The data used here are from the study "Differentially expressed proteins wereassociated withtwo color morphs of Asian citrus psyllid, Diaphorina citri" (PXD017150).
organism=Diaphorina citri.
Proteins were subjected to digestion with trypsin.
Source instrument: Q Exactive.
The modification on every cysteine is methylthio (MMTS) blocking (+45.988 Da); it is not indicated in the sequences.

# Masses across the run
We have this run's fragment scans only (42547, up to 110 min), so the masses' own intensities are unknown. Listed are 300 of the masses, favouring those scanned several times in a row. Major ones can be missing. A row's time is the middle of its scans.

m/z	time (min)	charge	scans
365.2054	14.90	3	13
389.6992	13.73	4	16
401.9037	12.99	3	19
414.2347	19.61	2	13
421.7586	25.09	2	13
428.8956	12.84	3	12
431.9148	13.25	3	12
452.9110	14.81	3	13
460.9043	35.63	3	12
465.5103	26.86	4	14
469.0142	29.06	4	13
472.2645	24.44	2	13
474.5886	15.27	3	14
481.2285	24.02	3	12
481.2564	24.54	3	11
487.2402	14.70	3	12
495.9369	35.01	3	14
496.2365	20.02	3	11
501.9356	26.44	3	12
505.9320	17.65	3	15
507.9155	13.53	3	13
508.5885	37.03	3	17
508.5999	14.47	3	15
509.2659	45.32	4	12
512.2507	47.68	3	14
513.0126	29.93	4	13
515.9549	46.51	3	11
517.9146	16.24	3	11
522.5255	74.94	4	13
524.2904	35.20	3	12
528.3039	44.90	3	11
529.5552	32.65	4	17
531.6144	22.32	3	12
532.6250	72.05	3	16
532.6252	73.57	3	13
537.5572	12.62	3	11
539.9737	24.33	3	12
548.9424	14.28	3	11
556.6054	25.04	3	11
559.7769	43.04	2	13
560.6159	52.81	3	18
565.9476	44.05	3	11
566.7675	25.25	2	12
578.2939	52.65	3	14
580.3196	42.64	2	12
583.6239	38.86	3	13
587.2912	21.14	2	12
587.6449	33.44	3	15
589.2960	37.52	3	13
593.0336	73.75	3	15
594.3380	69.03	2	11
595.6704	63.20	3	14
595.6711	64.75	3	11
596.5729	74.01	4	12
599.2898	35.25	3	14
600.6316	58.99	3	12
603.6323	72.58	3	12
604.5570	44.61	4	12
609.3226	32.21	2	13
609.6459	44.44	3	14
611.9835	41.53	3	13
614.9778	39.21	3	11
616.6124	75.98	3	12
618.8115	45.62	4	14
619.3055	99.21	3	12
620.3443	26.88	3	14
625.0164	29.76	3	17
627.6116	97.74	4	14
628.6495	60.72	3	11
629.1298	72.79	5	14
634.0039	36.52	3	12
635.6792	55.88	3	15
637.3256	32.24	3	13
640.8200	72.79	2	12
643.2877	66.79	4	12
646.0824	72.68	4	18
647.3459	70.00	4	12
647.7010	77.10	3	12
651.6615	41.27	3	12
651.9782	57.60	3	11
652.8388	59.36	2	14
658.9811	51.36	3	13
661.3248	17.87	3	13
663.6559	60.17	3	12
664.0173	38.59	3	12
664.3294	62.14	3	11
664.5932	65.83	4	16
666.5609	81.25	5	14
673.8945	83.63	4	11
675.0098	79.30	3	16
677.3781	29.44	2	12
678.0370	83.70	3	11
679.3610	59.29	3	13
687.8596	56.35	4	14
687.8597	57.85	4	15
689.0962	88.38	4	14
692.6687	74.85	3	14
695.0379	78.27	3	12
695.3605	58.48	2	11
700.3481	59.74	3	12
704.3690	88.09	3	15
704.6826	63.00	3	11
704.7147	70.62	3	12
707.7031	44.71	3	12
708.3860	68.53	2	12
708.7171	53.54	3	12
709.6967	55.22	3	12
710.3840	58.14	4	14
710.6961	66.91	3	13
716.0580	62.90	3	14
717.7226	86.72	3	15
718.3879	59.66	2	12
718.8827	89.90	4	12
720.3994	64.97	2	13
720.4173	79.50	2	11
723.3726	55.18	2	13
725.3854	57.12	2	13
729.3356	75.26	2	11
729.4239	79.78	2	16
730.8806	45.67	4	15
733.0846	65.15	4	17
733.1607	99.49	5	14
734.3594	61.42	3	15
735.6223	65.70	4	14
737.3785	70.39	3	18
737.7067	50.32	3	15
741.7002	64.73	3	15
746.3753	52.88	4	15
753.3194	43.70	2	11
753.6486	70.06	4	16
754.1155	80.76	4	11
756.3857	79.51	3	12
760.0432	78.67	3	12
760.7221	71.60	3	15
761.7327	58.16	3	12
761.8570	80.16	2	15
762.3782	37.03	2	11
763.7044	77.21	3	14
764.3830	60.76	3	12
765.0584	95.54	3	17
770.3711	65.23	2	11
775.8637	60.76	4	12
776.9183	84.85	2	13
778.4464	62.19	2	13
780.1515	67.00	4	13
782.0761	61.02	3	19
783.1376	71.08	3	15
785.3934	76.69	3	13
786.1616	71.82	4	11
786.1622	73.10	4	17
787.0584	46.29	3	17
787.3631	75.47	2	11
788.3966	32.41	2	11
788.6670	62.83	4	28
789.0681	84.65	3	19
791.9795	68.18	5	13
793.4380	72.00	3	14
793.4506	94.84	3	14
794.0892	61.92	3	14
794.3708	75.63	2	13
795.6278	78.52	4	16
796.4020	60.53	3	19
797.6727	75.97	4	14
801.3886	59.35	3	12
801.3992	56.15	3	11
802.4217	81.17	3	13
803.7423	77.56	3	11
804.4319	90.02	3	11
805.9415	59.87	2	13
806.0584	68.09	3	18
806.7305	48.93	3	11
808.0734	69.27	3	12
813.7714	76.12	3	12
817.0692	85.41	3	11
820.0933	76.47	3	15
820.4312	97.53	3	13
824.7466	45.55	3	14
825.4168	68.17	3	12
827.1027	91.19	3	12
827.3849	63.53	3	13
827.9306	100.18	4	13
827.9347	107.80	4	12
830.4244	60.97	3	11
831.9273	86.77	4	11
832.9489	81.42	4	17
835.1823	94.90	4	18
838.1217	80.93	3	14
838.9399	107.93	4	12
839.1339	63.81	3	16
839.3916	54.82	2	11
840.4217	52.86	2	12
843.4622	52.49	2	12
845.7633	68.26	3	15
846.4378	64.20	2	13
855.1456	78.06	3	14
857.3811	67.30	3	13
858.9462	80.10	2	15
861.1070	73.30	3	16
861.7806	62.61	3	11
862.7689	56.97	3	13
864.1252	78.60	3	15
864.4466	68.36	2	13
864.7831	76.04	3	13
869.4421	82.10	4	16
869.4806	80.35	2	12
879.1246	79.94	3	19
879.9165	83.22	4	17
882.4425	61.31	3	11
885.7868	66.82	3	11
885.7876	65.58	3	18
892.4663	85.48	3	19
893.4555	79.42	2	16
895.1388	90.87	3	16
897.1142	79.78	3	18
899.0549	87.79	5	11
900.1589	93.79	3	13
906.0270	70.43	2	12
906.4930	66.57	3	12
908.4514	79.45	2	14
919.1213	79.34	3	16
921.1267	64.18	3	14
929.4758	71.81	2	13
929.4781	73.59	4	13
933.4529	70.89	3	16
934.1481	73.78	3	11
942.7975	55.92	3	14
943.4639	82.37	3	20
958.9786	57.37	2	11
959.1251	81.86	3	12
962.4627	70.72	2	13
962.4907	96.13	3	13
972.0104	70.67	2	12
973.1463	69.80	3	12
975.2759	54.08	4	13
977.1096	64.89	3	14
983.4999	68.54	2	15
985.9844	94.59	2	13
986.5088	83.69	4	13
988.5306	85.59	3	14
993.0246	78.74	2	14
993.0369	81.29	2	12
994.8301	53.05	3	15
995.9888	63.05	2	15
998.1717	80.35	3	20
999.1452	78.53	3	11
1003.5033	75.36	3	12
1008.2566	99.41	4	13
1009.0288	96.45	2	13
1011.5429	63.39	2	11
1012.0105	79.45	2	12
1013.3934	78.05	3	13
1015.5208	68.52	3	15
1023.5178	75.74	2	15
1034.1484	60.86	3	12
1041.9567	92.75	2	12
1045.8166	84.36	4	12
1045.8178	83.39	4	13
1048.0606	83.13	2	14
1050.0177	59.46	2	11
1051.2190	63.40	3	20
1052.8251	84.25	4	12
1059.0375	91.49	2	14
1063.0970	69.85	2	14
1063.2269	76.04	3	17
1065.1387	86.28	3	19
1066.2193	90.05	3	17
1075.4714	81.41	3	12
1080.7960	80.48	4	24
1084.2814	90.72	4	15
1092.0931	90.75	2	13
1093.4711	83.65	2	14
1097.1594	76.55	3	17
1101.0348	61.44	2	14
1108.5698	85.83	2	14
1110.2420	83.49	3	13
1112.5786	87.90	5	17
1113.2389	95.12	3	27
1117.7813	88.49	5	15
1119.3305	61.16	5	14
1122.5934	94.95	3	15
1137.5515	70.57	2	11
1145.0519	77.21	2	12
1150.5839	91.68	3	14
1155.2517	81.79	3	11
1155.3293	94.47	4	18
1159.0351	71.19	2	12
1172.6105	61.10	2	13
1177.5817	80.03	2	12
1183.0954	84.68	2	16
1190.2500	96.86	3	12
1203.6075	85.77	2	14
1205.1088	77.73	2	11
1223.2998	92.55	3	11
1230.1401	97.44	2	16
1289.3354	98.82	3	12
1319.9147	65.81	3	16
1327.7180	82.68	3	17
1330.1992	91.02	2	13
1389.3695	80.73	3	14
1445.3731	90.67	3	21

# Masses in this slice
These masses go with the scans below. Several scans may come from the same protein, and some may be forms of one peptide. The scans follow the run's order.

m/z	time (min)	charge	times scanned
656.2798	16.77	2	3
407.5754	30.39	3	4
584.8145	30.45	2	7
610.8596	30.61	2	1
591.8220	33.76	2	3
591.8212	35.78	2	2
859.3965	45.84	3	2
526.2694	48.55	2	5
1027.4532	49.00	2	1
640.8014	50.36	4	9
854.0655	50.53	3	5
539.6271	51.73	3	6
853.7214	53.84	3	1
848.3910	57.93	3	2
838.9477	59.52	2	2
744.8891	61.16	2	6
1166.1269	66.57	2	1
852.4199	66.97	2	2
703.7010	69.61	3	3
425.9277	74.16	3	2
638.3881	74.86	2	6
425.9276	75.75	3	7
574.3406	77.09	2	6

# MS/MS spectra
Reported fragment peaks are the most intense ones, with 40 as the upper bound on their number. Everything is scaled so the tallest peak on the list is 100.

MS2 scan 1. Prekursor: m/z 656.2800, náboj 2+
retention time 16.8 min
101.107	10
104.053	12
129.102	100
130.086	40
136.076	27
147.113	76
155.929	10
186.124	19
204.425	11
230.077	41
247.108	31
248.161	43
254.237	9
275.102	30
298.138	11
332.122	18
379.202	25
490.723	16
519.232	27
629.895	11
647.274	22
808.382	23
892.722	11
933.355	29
Putative peptide: (-17.03)-QYGGDGKEDMTK
Confidence: 99%
Fragment annotation:
101.107	imm. K
104.053	imm. M
129.102	y1-H2O
130.086	y1-NH3
136.076	imm. Y
147.113	y1
186.124	int GK
230.077	int GGD
247.108	a2
248.161	y2
275.102	b2
332.122	b3
379.202	y3
490.723	y9(2+)
519.232	y10(2+)
647.274	parent-H2O(2+)
808.382	y7
933.355	b9

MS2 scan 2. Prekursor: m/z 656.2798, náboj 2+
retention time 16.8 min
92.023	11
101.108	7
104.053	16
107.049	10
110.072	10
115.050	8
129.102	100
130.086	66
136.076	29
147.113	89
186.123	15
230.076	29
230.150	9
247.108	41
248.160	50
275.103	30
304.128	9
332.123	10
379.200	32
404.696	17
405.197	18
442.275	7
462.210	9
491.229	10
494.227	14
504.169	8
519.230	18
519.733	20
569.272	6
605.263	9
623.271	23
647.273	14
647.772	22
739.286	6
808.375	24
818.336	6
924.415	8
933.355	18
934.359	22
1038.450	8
The same precursor as scan 1 and at about the same time. Recurring here: that scan's b2, b3, b9, y1, y2, y3, y7 and y10(2+).
Putative peptide: (-17.03)-QYGGDGKEDMTK
Confidence: 99%
Fragment annotation:
101.108	imm. K
104.053	imm. M
115.050	int GG
129.102	y1-H2O
130.086	y1-NH3
136.076	imm. Y
147.113	y1
186.123	int GK
230.076	int GGD
230.150	y2-H2O
247.108	a2
248.160	y2
275.103	b2
304.128	a3
332.123	b3
379.200	y3
404.696	y7(2+)
462.210	y8(2+)
494.227	y4
504.169	b5
519.230	y10(2+)
519.733	y10(2+) isotope
605.263	y5-H2O
623.271	y5
647.273	parent-H2O(2+)
647.772	parent-NH3(2+)
808.375	y7
818.336	b8
933.355	b9

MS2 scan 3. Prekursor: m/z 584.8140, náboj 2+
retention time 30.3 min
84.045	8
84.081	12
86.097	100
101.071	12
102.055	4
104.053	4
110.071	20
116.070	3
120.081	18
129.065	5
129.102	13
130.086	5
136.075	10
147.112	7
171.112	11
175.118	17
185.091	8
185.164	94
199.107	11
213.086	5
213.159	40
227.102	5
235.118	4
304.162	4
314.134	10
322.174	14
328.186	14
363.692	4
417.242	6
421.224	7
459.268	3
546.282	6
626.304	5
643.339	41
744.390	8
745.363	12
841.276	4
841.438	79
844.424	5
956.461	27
Putative peptide: LVDPTPEIER
Confidence: 99%
Fragment annotation:
84.045	imm. E-H2O
86.097	imm. L/I
102.055	imm. E
171.112	int PT-CO
175.118	y1
185.091	int DP-CO
185.164	a2
199.107	int PT
213.086	int DP
213.159	b2
227.102	int PE
304.162	y2
314.134	int DPT
322.174	y5(2+)
328.186	b3
363.692	y6-H2O(2+)
417.242	y3
421.224	y7(2+)
546.282	y4
626.304	y5-NH3
643.339	y5
744.390	y6
841.438	y7
956.461	y8

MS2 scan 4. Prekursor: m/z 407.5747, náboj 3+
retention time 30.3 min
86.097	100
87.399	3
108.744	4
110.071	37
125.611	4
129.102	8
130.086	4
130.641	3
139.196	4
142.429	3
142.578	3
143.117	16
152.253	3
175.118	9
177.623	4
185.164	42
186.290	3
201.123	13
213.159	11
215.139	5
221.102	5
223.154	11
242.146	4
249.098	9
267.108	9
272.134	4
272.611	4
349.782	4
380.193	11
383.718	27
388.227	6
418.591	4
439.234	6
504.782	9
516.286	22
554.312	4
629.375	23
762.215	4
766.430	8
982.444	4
Putative peptide: LVIEHIQVNR
Confidence: 99%
Fragment annotation:
86.097	imm. L/I
110.071	imm. H
175.118	y1
185.164	a2
213.159	b2
249.098	int EH-H2O
267.108	int EH
272.134	y2-NH3
380.193	int IEH
383.718	y6(2+)
388.227	y3
439.234	y7-H2O(2+)
504.782	y8(2+)
516.286	y4
554.312	y9(2+)
629.375	y5
766.430	y6

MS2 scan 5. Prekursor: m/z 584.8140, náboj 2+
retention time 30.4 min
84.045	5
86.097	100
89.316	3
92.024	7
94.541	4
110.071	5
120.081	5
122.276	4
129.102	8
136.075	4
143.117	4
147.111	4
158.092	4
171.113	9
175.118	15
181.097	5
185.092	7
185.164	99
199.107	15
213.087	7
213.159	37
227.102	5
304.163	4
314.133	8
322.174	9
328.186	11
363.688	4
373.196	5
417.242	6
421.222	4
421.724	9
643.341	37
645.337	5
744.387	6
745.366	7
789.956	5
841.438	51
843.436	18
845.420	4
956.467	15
The same precursor as scan 3 and at about the same time. Shared peaks include that scan's y2, y3, y5, y5(2+), y6, y7, y7(2+) and y8.
Putative peptide: LVDPTPEIER
Confidence: 99%
Fragment annotation:
84.045	imm. E-H2O
86.097	imm. L/I
158.092	y1-NH3
171.113	int PT-CO
175.118	y1
181.097	int PT-H2O
185.092	int DP-CO
185.164	a2
199.107	int PT
213.087	int DP
213.159	b2
227.102	int PE
304.163	y2
314.133	int DPT
322.174	y5(2+)
328.186	b3
363.688	y6-H2O(2+)
417.242	y3
421.222	y7(2+)
643.341	y5
744.387	y6
841.438	y7
956.467	y8

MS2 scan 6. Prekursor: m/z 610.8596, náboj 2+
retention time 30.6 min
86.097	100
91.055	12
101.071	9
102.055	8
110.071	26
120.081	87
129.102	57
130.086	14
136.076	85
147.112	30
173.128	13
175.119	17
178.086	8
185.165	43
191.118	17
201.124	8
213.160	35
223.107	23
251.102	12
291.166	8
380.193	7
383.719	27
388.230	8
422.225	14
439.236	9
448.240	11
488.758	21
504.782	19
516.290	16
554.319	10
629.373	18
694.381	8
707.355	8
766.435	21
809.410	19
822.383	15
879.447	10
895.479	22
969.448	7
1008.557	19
The same neutral mass as scan 4, at another charge and at about the same time. Shared peaks include that scan's y1, y3, y4, y5, y6, y6(2+), y8(2+) and y9(2+).
Putative peptide: LVIEHIQVNR
Confidence: 99%
Fragment annotation:
86.097	imm. L/I
101.071	imm. Q
102.055	imm. E
110.071	imm. H
175.119	y1
185.165	a2
213.160	b2
380.193	int IEH
383.719	y6(2+)
388.230	y3
439.236	y7-H2O(2+)
448.240	y7(2+)
504.782	y8(2+)
516.290	y4
554.319	y9(2+)
629.373	y5
766.435	y6
895.479	y7
1008.557	y8

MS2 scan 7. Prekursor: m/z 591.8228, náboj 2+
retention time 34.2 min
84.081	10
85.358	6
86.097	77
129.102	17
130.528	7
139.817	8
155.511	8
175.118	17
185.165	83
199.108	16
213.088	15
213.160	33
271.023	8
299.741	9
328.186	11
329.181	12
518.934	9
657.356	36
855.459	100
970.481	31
Putative peptide: LVDPTPE(+14.02)IER
Confidence: 20%
Close rivals: LVDPTPEIE(+14.02)R (20%)
Fragment annotation under the best match:
86.097	imm. L/I
175.118	y1
185.165	a2
199.108	int PT
213.088	int DP
213.160	b2
328.186	b3
329.181	y5(2+)
657.356	y5
855.459	y7
970.481	y8

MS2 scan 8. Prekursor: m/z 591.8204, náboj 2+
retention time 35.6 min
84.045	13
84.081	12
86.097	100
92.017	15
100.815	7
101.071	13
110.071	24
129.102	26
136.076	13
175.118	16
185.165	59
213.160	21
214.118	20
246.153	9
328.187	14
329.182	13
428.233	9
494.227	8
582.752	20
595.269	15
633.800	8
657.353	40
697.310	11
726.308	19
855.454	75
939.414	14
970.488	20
Putative peptide: LVDPTPE(+14.02)IER
Confidence: 20%
Close rivals: LVDPTPEIE(+14.02)R (20%)
Fragment annotation under the best match:
84.045	imm. E-H2O
86.097	imm. L/I
175.118	y1
185.165	a2
213.160	b2
328.187	b3
329.182	y5(2+)
428.233	y7(2+)
657.353	y5
855.454	y7
970.488	y8

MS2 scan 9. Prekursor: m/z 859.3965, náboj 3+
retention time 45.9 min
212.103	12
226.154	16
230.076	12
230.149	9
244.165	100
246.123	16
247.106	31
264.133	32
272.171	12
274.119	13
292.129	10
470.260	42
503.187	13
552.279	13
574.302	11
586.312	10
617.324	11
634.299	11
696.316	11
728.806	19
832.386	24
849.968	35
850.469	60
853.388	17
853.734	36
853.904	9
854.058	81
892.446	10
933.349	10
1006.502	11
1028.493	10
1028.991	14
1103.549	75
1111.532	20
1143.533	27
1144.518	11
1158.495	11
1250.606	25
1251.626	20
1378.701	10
Putative peptide: QYGGDGKEDM(+15.99)TKFPNFQFPEPK
Confidence: 90%
Fragment annotation:
212.103	int PN
226.154	y2-H2O
230.076	int GGD
230.149	int TK
244.165	y2
264.133	a2
274.119	b2-H2O
292.129	b2
470.260	y4
503.187	b5-H2O
552.279	y9(2+)
617.324	y5
634.299	int PNFQF
728.806	b13-NH3(2+)
853.388	parent-H2O(3+)
892.446	y7
933.349	b9-NH3
1006.502	y8
1028.493	y17(2+)
1028.991	y17(2+) isotope
1103.549	y9
1158.495	b20-NH3(2+)
1250.606	y10
1378.701	y11

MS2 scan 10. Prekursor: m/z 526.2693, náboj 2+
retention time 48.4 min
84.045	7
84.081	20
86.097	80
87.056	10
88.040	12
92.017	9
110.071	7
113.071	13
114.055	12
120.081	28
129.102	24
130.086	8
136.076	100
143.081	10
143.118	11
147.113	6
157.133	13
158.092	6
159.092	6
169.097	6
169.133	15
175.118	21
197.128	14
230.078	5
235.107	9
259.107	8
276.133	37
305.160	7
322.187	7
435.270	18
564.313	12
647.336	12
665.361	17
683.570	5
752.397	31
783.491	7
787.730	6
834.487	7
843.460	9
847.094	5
Putative peptide: unidentified

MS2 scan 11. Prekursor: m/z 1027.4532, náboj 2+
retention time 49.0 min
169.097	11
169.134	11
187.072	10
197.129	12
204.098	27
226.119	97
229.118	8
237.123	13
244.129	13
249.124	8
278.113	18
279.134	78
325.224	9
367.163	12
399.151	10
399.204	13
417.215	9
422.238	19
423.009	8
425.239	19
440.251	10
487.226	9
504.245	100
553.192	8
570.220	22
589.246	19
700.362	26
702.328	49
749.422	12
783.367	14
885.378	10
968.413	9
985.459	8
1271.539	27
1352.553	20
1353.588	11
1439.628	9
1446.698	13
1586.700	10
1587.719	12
Putative peptide: no reliable match

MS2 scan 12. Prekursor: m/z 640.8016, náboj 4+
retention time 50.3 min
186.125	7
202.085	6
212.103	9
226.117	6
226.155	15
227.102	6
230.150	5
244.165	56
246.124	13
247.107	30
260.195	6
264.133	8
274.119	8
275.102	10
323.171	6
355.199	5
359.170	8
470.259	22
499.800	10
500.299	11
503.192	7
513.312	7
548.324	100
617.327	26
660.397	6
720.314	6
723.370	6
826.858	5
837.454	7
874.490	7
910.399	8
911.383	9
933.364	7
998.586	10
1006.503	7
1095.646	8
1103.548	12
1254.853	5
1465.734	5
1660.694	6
Relative to scan 9, this peptide measures about 15.99 Da lighter. Shared peaks include scan 9's y2, y4, y5, y8 and y9.
Putative peptide: QYGGDGKEDMTKFPNFQFPEPK
Confidence: 60%
Fragment annotation:
226.155	y2-H2O
244.165	y2
264.133	a2
274.119	b2-H2O
275.102	b2-NH3
355.199	y3-H2O
359.170	int FPN
470.259	y4
503.192	b5-H2O
617.327	y5
720.314	b13-H2O(2+)
933.364	b9-NH3
1006.503	y8
1103.548	y9

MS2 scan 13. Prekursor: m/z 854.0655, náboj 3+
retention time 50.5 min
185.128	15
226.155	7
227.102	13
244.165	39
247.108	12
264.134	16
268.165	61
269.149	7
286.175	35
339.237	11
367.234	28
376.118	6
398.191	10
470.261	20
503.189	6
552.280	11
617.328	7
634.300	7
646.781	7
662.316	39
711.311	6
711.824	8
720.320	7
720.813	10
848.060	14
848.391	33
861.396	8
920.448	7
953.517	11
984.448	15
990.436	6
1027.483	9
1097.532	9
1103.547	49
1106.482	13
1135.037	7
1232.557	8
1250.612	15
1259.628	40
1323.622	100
Compared with scan 9, the neutral mass is about 15.99 Da lighter. The peaks in common include that scan's y2, y4, y5, y9, y9(2+) and y10.
Putative peptide: QYGGDGKEDMTKFPNFQFPEPK
Confidence: 90%
Fragment annotation:
226.155	y2-H2O
244.165	y2
264.134	a2
376.118	int EDM
470.261	y4
503.189	b5-H2O
552.280	y9(2+)
617.328	y5
634.300	int PNFQF
646.781	b12-H2O(2+)
720.320	b13-H2O(2+)
720.813	b13-NH3(2+)
848.060	parent-H2O(3+)
848.391	parent-NH3(3+)
1097.532	y19-H2O(2+)
1103.547	y9
1135.037	y20(2+)
1250.612	y10

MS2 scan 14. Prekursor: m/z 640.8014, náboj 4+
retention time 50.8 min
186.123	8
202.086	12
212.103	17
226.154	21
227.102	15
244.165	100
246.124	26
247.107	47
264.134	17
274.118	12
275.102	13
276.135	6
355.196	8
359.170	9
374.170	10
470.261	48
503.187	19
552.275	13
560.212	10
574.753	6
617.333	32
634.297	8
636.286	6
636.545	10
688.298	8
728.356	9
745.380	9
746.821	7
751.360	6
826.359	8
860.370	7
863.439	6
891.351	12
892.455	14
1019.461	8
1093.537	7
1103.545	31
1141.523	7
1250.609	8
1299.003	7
The same neutral mass as scan 13, in a different charge state and at about the same time. The peaks in common include scan 13's y2, y4, y5, y9, y9(2+) and y10.
Putative peptide: QYGGDGKEDMTKFPNFQFPEPK
Confidence: 90%
Fragment annotation:
186.123	int GK
212.103	int PN
226.154	y2-H2O
227.102	int PE
244.165	y2
264.134	a2
274.118	b2-H2O
275.102	b2-NH3
276.135	int FQ
355.196	y3-H2O
359.170	int FPN
374.170	int FPE
470.261	y4
503.187	b5-H2O
552.275	y9(2+)
560.212	b6-H2O
617.333	y5
634.297	int PNFQF
636.286	parent-H2O(4+)
636.545	parent-NH3(4+)
688.298	b7-H2O
728.356	y6-NH3
745.380	y6
826.359	b15-NH3(2+)
892.455	y7
1103.545	y9
1250.609	y10

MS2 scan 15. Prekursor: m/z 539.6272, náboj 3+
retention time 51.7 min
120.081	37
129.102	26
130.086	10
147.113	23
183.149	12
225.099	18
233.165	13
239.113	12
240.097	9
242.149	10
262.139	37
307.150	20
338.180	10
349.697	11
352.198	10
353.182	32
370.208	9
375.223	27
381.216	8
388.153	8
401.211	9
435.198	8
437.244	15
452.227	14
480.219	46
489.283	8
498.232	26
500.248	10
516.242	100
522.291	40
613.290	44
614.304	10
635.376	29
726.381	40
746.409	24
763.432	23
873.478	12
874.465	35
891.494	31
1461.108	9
Putative peptide: KNASDPIQQLFLDK
Confidence: 99%
Fragment annotation:
120.081	imm. F
129.102	y1-H2O
130.086	y1-NH3
147.113	y1
242.149	int IQ
262.139	y2
307.150	b6(2+)
370.208	int IQQ
375.223	y3
401.211	b4
437.244	y7-H2O(2+)
498.232	b5-H2O
516.242	b5
522.291	y4
613.290	b6
635.376	y5
726.381	b7
746.409	y6-NH3
763.432	y6
873.478	y7-H2O
874.465	y7-NH3
891.494	y7

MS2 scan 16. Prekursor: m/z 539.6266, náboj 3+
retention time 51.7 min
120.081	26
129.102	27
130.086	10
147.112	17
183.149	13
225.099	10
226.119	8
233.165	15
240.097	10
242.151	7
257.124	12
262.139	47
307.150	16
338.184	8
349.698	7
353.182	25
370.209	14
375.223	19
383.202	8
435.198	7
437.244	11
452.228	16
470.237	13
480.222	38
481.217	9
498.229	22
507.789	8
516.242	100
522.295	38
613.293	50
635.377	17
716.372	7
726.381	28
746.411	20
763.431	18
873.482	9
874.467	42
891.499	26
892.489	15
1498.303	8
The same precursor as scan 15 and at about the same time. Shared peaks include that scan's b7, y1, y2, y3, y4, y5, y6 and y7.
Putative peptide: KNASDPIQQLFLDK
Confidence: 99%
Fragment annotation:
120.081	imm. F
129.102	y1-H2O
130.086	y1-NH3
147.112	y1
226.119	b2-NH3
242.151	int IQ
257.124	int QQ
262.139	y2
307.150	b6(2+)
370.209	int IQQ
375.223	y3
383.202	b4-H2O
437.244	y7-H2O(2+)
498.229	b5-H2O
516.242	b5
522.295	y4
613.293	b6
635.377	y5
726.381	b7
746.411	y6-NH3
763.431	y6
873.482	y7-H2O
874.467	y7-NH3
891.499	y7

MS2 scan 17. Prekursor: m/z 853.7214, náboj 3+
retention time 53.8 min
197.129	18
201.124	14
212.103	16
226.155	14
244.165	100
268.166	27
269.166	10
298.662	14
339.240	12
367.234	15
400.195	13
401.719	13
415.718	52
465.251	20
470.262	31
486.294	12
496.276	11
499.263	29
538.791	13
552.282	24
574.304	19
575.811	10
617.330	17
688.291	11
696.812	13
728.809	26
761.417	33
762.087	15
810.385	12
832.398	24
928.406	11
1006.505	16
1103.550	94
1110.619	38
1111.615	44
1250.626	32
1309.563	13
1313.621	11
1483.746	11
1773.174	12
Compared with scan 9, the neutral mass is about 17.03 Da lighter. Shared peaks include scan 9's y2, y4, y5, y8, y9, y9(2+) and y10.
Putative peptide: (-17.03)-QYGGDGKEDM(+15.99)TKFPNFQFPEPK
Confidence: 90%
Fragment annotation:
226.155	y2-H2O
244.165	y2
470.262	y4
552.282	y9(2+)
617.330	y5
728.809	b13(2+)
1006.505	y8
1103.550	y9
1250.626	y10

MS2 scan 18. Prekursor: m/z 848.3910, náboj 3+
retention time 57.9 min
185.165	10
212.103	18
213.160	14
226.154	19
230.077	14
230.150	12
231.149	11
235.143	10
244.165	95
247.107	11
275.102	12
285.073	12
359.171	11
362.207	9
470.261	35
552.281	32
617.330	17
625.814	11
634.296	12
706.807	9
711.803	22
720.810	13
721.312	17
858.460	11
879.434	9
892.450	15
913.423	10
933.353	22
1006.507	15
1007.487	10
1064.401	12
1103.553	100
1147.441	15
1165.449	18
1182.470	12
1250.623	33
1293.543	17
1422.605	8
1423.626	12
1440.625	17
Against scan 17, this peptide measures about 15.99 Da lighter. Shared peaks include that scan's y2, y4, y5, y8, y9, y9(2+) and y10. Moved by the same mass, divided by the ion's charge: that scan's b13(2+) to 720.810.
Putative peptide: (-17.03)-QYGGDGKEDMTKFPNFQFPEPK
Confidence: 99%
Fragment annotation:
212.103	int PN
226.154	y2-H2O
230.077	int GGD
230.150	int TK
244.165	y2
247.107	a2
275.102	b2
359.171	int FPN
470.261	y4
552.281	y9(2+)
617.330	y5
625.814	y10(2+)
634.296	int PNFQF
711.803	b13-H2O(2+)
720.810	b13(2+)
721.312	b13(2+) isotope
892.450	y7
933.353	b9
1006.507	y8
1064.401	b10
1103.553	y9
1147.441	b11-H2O
1165.449	b11
1250.623	y10
1293.543	b12
1422.605	b13-H2O

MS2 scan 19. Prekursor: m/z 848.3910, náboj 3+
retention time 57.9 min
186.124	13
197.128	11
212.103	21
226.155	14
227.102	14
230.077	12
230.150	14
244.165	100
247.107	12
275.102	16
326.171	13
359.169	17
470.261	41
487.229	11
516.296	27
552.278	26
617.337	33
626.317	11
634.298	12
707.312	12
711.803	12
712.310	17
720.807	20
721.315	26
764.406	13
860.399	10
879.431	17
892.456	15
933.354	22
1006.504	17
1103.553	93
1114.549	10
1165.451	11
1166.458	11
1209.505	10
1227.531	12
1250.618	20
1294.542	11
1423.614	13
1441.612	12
Same precursor as scan 18 and at about the same time. Shared peaks include that scan's y2, y4, y5, y7, y8, y9, y9(2+) and y10.
Putative peptide: (-17.03)-QYGGDGKEDMTKFPNFQFPEPK
Confidence: 90%
Fragment annotation:
186.124	int GK
212.103	int PN
226.155	y2-H2O
227.102	int PE
230.077	int GGD
230.150	int TK
244.165	y2
247.107	a2
275.102	b2
359.169	int FPN
470.261	y4
487.229	int PNFQ
552.278	y9(2+)
617.337	y5
634.298	int PNFQF
711.803	b13-H2O(2+)
712.310	b13-H2O(2+) isotope
720.807	b13(2+)
721.315	b13(2+) isotope
892.456	y7
933.354	b9
1006.504	y8
1103.553	y9
1165.451	b11
1166.458	b11 isotope
1250.618	y10

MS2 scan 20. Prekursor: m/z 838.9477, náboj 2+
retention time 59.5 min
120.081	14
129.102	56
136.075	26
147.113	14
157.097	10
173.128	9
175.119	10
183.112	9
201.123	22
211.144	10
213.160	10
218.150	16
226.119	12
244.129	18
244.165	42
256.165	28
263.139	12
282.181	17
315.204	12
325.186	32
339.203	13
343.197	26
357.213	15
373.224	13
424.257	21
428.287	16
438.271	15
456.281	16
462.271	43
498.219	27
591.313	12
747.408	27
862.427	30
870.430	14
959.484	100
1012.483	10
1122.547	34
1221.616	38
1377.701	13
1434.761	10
Putative peptide: LSVGVVYPN(+0.98)GMVELAK
Confidence: 98%
Fragment annotation:
129.102	y1-H2O
136.075	imm. Y
147.113	y1
157.097	int VG
173.128	a2
183.112	b2-H2O
201.123	b2
218.150	y2
226.119	int SVG-H2O
244.129	int SVG
256.165	int VGV
263.139	int VY
282.181	b3-H2O
339.203	b4-H2O
343.197	int SVGV
357.213	b4
428.287	a5
438.271	b5-H2O
456.281	b5
747.408	y7
862.427	y8
959.484	y9
1122.547	y10
1221.616	y11
1377.701	y13

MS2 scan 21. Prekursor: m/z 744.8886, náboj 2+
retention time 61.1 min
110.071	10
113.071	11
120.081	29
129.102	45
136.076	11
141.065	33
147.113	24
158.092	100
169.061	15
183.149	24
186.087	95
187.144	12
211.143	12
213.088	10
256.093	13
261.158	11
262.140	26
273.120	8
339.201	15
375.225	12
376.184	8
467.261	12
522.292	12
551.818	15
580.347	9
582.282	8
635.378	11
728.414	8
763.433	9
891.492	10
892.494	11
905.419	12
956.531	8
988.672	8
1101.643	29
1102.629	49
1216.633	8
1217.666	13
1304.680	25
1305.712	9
Compared with scan 16, this peptide measures about 128.10 Da lighter. The peaks in common include scan 16's y1, y2, y3, y4, y5, y6 and y7.
Putative peptide: NASDPIQQLFLDK
Confidence: 99%
Fragment annotation:
120.081	imm. F
129.102	y1-H2O
147.113	y1
158.092	a2
169.061	b2-NH3
183.149	int PI-CO
186.087	b2
211.143	int PI
213.088	int DP
256.093	b3-NH3
261.158	int LF
262.140	y2
273.120	b3
339.201	int PIQ
375.225	y3
467.261	int PIQQ
522.292	y4
580.347	int PIQQL
635.378	y5
763.433	y6
891.492	y7
892.494	y7 isotope
1101.643	y9

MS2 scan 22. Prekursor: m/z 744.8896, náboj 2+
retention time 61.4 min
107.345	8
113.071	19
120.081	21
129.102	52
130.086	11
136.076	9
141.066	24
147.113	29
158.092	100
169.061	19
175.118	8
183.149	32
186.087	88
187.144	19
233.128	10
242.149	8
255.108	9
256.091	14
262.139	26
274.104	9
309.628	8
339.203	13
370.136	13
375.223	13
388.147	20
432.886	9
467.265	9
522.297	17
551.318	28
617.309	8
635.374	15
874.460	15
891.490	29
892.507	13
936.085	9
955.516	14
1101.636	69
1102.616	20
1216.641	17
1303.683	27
Same precursor as scan 21 and at about the same time. Shared peaks include scan 21's b2, y1, y2, y3, y4, y5, y7 and y9.
Putative peptide: NASDPIQQLFLDK
Confidence: 99%
Fragment annotation:
120.081	imm. F
129.102	y1-H2O
130.086	y1-NH3
147.113	y1
158.092	a2
169.061	b2-NH3
186.087	b2
242.149	int IQ
255.108	b3-H2O
256.091	b3-NH3
262.139	y2
274.104	int ASD
339.203	int PIQ
370.136	b4-H2O
375.223	y3
388.147	b4
522.297	y4
551.318	y9(2+)
635.374	y5
874.460	y7-NH3
891.490	y7
1101.636	y9
1216.641	y10
1303.683	y11

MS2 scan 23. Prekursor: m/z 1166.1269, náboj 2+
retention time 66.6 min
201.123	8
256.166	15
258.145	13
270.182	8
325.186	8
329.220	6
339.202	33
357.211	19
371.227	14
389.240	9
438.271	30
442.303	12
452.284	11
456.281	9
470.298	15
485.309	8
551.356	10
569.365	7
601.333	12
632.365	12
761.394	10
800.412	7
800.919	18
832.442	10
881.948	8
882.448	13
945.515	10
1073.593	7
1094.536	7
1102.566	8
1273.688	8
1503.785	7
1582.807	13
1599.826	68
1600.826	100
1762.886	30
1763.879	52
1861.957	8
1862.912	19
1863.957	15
Putative peptide: LSIGVVYPNDTVQLAEGSVLEK
Confidence: 99%
Fragment annotation:
201.123	b2
256.166	int GVV
258.145	y2-H2O
270.182	int IGV
357.211	int SIGV
371.227	b4
389.240	y3
442.303	a5
452.284	b5-H2O
470.298	b5
551.356	b6-H2O
569.365	b6
632.365	y6
800.412	y15(2+)
832.442	y8
881.948	y16(2+)
882.448	y16(2+) isotope
945.515	y9
1073.593	y10
1273.688	y12
1582.807	y15-NH3
1599.826	y15
1600.826	y15 isotope
1762.886	y16
1763.879	y16 isotope
1861.957	y17

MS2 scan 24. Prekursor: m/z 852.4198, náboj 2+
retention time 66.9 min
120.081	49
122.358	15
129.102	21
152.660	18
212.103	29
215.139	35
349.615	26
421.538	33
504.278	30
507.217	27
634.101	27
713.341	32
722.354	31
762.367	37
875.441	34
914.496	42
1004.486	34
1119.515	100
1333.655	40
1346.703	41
Putative peptide: KDVELM(+15.99)GINPEEWK
Confidence: 60%
Fragment annotation:
129.102	y1-H2O
722.354	y12-NH3(2+)
1119.515	y9

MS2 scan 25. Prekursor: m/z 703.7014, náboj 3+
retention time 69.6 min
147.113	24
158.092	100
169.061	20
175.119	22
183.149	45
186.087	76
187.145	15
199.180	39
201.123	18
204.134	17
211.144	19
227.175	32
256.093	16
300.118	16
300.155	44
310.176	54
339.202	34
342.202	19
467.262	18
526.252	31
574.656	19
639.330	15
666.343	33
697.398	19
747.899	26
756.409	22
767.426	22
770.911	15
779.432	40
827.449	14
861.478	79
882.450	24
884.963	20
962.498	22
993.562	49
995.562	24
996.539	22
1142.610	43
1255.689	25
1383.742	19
Relative to scan 22, this peptide measures about 620.32 Da heavier. Shared peaks include that scan's b2 and y1. Shifted by that mass, divided by the ion's charge: scan 22's y2 to 882.450 (y7 here), y4 to 1142.610 (y9 here), y5 to 1255.689 (y10 here), y9(2+) to 861.478 (y14(2+) here).
Putative peptide: NASDPIQQLFLDKLSEYK
Confidence: 99%
Fragment annotation:
147.113	y1
158.092	a2
169.061	b2-NH3
183.149	int PI-CO
186.087	b2
201.123	int LS
211.144	int PI
256.093	b3-NH3
300.118	int SDP
310.176	y2
339.202	int PIQ
467.262	int PIQQ
526.252	y4
639.330	y5
747.899	y12-NH3(2+)
756.409	y12(2+)
767.426	y6
861.478	y14(2+)
882.450	y7
962.498	y16(2+)
1142.610	y9
1255.689	y10
1383.742	y11

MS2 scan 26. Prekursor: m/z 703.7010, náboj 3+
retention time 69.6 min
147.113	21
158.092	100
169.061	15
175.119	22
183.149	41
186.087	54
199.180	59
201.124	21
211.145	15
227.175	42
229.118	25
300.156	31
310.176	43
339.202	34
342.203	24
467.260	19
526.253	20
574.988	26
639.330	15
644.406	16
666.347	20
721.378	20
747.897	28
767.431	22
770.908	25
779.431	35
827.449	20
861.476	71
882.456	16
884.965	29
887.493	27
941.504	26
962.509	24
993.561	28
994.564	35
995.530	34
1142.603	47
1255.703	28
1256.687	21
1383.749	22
The same precursor as scan 25 and at about the same time. Shared peaks include that scan's y5, y6, y7, y9, y10, y11, y14(2+) and y16(2+).
Putative peptide: NASDPIQQLFLDKLSEYK
Confidence: 99%
Fragment annotation:
147.113	y1
158.092	a2
169.061	b2-NH3
183.149	int PI-CO
186.087	b2
201.124	int LS
211.145	int PI
229.118	int LD
310.176	y2
339.202	int PIQ
467.260	int PIQQ
526.253	y4
639.330	y5
747.897	y12-NH3(2+)
767.431	y6
861.476	y14(2+)
882.456	y7
962.509	y16(2+)
995.530	y8
1142.603	y9
1255.703	y10
1383.749	y11

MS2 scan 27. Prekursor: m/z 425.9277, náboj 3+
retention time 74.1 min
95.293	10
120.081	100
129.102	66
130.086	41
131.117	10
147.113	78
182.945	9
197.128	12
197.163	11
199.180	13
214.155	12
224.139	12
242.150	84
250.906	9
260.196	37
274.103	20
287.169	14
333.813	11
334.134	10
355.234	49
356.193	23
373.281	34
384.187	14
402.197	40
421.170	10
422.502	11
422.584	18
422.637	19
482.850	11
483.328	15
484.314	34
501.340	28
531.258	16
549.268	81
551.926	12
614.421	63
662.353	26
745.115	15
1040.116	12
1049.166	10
Putative peptide: KSADFLLQLLK
Confidence: 99%
Fragment annotation:
120.081	imm. F
129.102	y1-H2O
130.086	y1-NH3
147.113	y1
214.155	int LQ-CO
242.150	int LQ
260.196	y2
274.103	int SAD
287.169	b3
355.234	int LLQ
373.281	y3
384.187	b4-H2O
402.197	b4
421.170	int SADF
483.328	y4-H2O
484.314	y4-NH3
501.340	y4
531.258	b5-H2O
549.268	b5
614.421	y5
662.353	b6

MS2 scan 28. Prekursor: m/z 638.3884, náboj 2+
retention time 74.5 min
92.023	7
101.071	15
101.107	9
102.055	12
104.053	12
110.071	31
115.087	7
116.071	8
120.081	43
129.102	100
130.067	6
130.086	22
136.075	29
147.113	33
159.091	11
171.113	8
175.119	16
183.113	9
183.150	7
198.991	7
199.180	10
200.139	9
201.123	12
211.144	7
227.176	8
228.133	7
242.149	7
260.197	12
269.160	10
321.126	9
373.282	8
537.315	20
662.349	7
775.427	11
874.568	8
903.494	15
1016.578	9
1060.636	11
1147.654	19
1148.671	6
The same neutral mass as scan 27, at another charge and at about the same time. Shared peaks include scan 27's b6, y1, y2 and y3.
Putative peptide: KSADFLLQLLK
Confidence: 99%
Fragment annotation:
101.071	imm. Q
101.107	a1
120.081	imm. F
129.102	y1-H2O
130.086	y1-NH3
147.113	y1
260.197	y2
269.160	b3-H2O
373.282	y3
662.349	b6
775.427	b7
874.568	y7
903.494	b8
1016.578	b9
1060.636	y9
1147.654	y10

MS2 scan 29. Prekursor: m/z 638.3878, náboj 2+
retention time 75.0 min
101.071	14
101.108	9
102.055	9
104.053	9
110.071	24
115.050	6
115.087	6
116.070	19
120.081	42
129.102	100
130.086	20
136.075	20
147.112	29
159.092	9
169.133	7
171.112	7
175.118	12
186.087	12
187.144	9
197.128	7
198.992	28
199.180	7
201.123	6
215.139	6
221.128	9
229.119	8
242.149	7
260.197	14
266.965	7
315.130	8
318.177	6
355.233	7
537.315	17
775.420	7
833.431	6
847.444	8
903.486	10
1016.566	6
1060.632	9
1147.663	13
The same precursor as scan 28. Shared peaks include scan 28's b7, b8, b9, y1, y2, y9 and y10.
Putative peptide: KSADFLLQLLK
Confidence: 99%
Fragment annotation:
101.071	imm. Q
101.108	a1
120.081	imm. F
129.102	y1-H2O
130.086	y1-NH3
147.112	y1
260.197	y2
355.233	int LLQ
775.420	b7
903.486	b8
1016.566	b9
1060.632	y9
1147.663	y10

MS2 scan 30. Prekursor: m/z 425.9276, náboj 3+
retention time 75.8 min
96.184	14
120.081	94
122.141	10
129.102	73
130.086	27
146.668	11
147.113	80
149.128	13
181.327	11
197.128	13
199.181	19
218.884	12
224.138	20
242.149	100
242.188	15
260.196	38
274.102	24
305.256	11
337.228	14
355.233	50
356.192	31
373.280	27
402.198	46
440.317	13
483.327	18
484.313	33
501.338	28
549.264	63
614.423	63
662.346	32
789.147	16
Same precursor as scan 27, but 2 min later. The peaks in common include scan 27's b4, b5, b6, y1, y2, y3, y4 and y5.
Putative peptide: KSADFLLQLLK
Confidence: 99%
Fragment annotation:
120.081	imm. F
129.102	y1-H2O
130.086	y1-NH3
147.113	y1
242.149	int LQ
260.196	y2
274.102	int SAD
355.233	int LLQ
373.280	y3
402.198	b4
483.327	y4-H2O
484.313	y4-NH3
501.338	y4
549.264	b5
614.423	y5
662.346	b6

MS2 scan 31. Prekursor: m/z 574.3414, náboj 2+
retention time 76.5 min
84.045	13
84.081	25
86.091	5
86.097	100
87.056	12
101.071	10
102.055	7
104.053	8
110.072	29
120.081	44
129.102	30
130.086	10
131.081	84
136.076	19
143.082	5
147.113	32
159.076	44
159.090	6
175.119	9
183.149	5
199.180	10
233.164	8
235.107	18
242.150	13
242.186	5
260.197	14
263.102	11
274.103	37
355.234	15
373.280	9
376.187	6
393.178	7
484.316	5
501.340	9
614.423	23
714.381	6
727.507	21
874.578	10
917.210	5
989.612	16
Compared with scan 30, the neutral mass is about 128.09 Da lighter. Shared peaks include scan 30's y1, y2, y3, y4 and y5. Moved by the same mass: that scan's b4 to 274.103 (b3 here).
Putative peptide: SADFLLQLLK
Confidence: 99%
Fragment annotation:
84.045	imm. Q-NH3
84.081	imm. K-NH3
86.097	imm. L/I
101.071	imm. Q
120.081	imm. F
129.102	y1-H2O
130.086	y1-NH3
131.081	a2
147.113	y1
159.076	b2
235.107	int DF-CO
242.150	int LQ
242.186	y2-H2O
260.197	y2
263.102	int DF
274.103	b3
355.234	int LLQ
373.280	y3
376.187	int DFL
484.316	y4-NH3
501.340	y4
614.423	y5
727.507	y6
874.578	y7

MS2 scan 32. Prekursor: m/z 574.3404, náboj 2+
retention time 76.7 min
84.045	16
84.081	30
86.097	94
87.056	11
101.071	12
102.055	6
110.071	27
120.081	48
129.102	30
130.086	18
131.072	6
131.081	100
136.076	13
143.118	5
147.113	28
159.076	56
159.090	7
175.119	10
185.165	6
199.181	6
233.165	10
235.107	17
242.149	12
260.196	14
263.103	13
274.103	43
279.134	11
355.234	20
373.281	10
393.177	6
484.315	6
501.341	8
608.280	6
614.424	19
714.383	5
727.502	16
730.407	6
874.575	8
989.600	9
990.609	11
The same precursor as scan 31 and at about the same time. The peaks in common include that scan's b3, y1, y2, y3, y4, y5, y6 and y7.
Putative peptide: SADFLLQLLK
Confidence: 99%
Fragment annotation:
84.045	imm. Q-NH3
84.081	imm. K-NH3
86.097	imm. L/I
101.071	imm. Q
120.081	imm. F
129.102	y1-H2O
130.086	y1-NH3
131.081	a2
147.113	y1
159.076	b2
235.107	int DF-CO
242.149	int LQ
260.196	y2
263.103	int DF
274.103	b3
355.234	int LLQ
373.281	y3
484.315	y4-NH3
501.341	y4
614.424	y5
727.502	y6
874.575	y7
989.600	y8
990.609	y8 isotope

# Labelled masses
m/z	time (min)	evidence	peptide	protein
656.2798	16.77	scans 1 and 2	(-17.03)-QYGGDGKEDMTK	ATP synthase-coupling factor 6, mitochondrial (A0A1S3CXW6)
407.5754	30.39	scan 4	LVIEHIQVNR	RpL17
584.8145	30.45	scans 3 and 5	LVDPTPEIER	ATP synthase-coupling factor 6, mitochondrial (A0A1S3CXW6)
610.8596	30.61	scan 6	LVIEHIQVNR	RpL17
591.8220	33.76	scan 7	LVDPTPE(+14.02)IER (only a guess)	ATP synthase-coupling factor 6, mitochondrial (A0A1S3CXW6), if the peptide is right
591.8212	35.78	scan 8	LVDPTPE(+14.02)IER (only a guess)	ATP synthase-coupling factor 6, mitochondrial (A0A1S3CXW6), if the peptide is right
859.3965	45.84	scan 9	QYGGDGKEDM(+15.99)TKFPNFQFPEPK	ATP synthase-coupling factor 6, mitochondrial (A0A1S3CXW6)
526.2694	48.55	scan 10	unlabelled	-
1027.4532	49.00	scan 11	unlabelled	-
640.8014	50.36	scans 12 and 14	QYGGDGKEDMTKFPNFQFPEPK	ATP synthase-coupling factor 6, mitochondrial (A0A1S3CXW6)
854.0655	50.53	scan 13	QYGGDGKEDMTKFPNFQFPEPK	ATP synthase-coupling factor 6, mitochondrial (A0A1S3CXW6)
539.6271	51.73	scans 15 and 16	KNASDPIQQLFLDK	ATP synthase-coupling factor 6, mitochondrial (A0A1S3CXW6)
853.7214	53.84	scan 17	(-17.03)-QYGGDGKEDM(+15.99)TKFPNFQFPEPK	ATP synthase-coupling factor 6, mitochondrial (A0A1S3CXW6)
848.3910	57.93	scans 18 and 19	(-17.03)-QYGGDGKEDMTKFPNFQFPEPK	ATP synthase-coupling factor 6, mitochondrial (A0A1S3CXW6)
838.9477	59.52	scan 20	LSVGVVYPN(+0.98)GMVELAK	Keratin-associated protein 5-3-like (A0A1S3DA26) (or a close relative)
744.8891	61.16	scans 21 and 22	NASDPIQQLFLDK	ATP synthase-coupling factor 6, mitochondrial (A0A1S3CXW6)
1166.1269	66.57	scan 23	LSIGVVYPNDTVQLAEGSVLEK	Keratin-associated protein 5-3-like (A0A1S3DA26) (or a close relative)
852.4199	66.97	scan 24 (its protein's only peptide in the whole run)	KDVELM(+15.99)GINPEEWK (uncertain)	Uncharacterized protein LOC103524916 (A0A3Q0IIG2), if the peptide is right (rests on one peptide)
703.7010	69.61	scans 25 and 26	NASDPIQQLFLDKLSEYK	ATP synthase-coupling factor 6, mitochondrial (A0A1S3CXW6)
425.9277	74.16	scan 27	KSADFLLQLLK	RpL17
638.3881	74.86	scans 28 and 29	KSADFLLQLLK	RpL17
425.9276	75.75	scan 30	KSADFLLQLLK	RpL17
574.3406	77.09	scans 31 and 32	SADFLLQLLK	RpL17

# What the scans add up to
- Scans 1, 2, 3, 5, 9, 13, 14, 15, 16, 17, 18, 19, 21, 22, 25 and 26: 6 peptides of ATP synthase-coupling factor 6, mitochondrial (LOC103507338, A0A1S3CXW6). These scans cover residues 30-48, 56-65 and 77-98 of its 106 residues. Scans 7, 8 and 12 may belong here too.
- Scans 4, 6, 27, 28, 29, 30, 31 and 32: 3 peptides of Large ribosomal subunit protein uL22 (RpL17, Q0PXV9). These scans cover residues 86-96 and 112-121 of its 185 residues.
- Scans 20 and 23: 2 peptides of Keratin-associated protein 5-3-like (LOC103514453, A0A1S3DA26). These scans cover residues 21-36 and 105-126 of its 179 residues.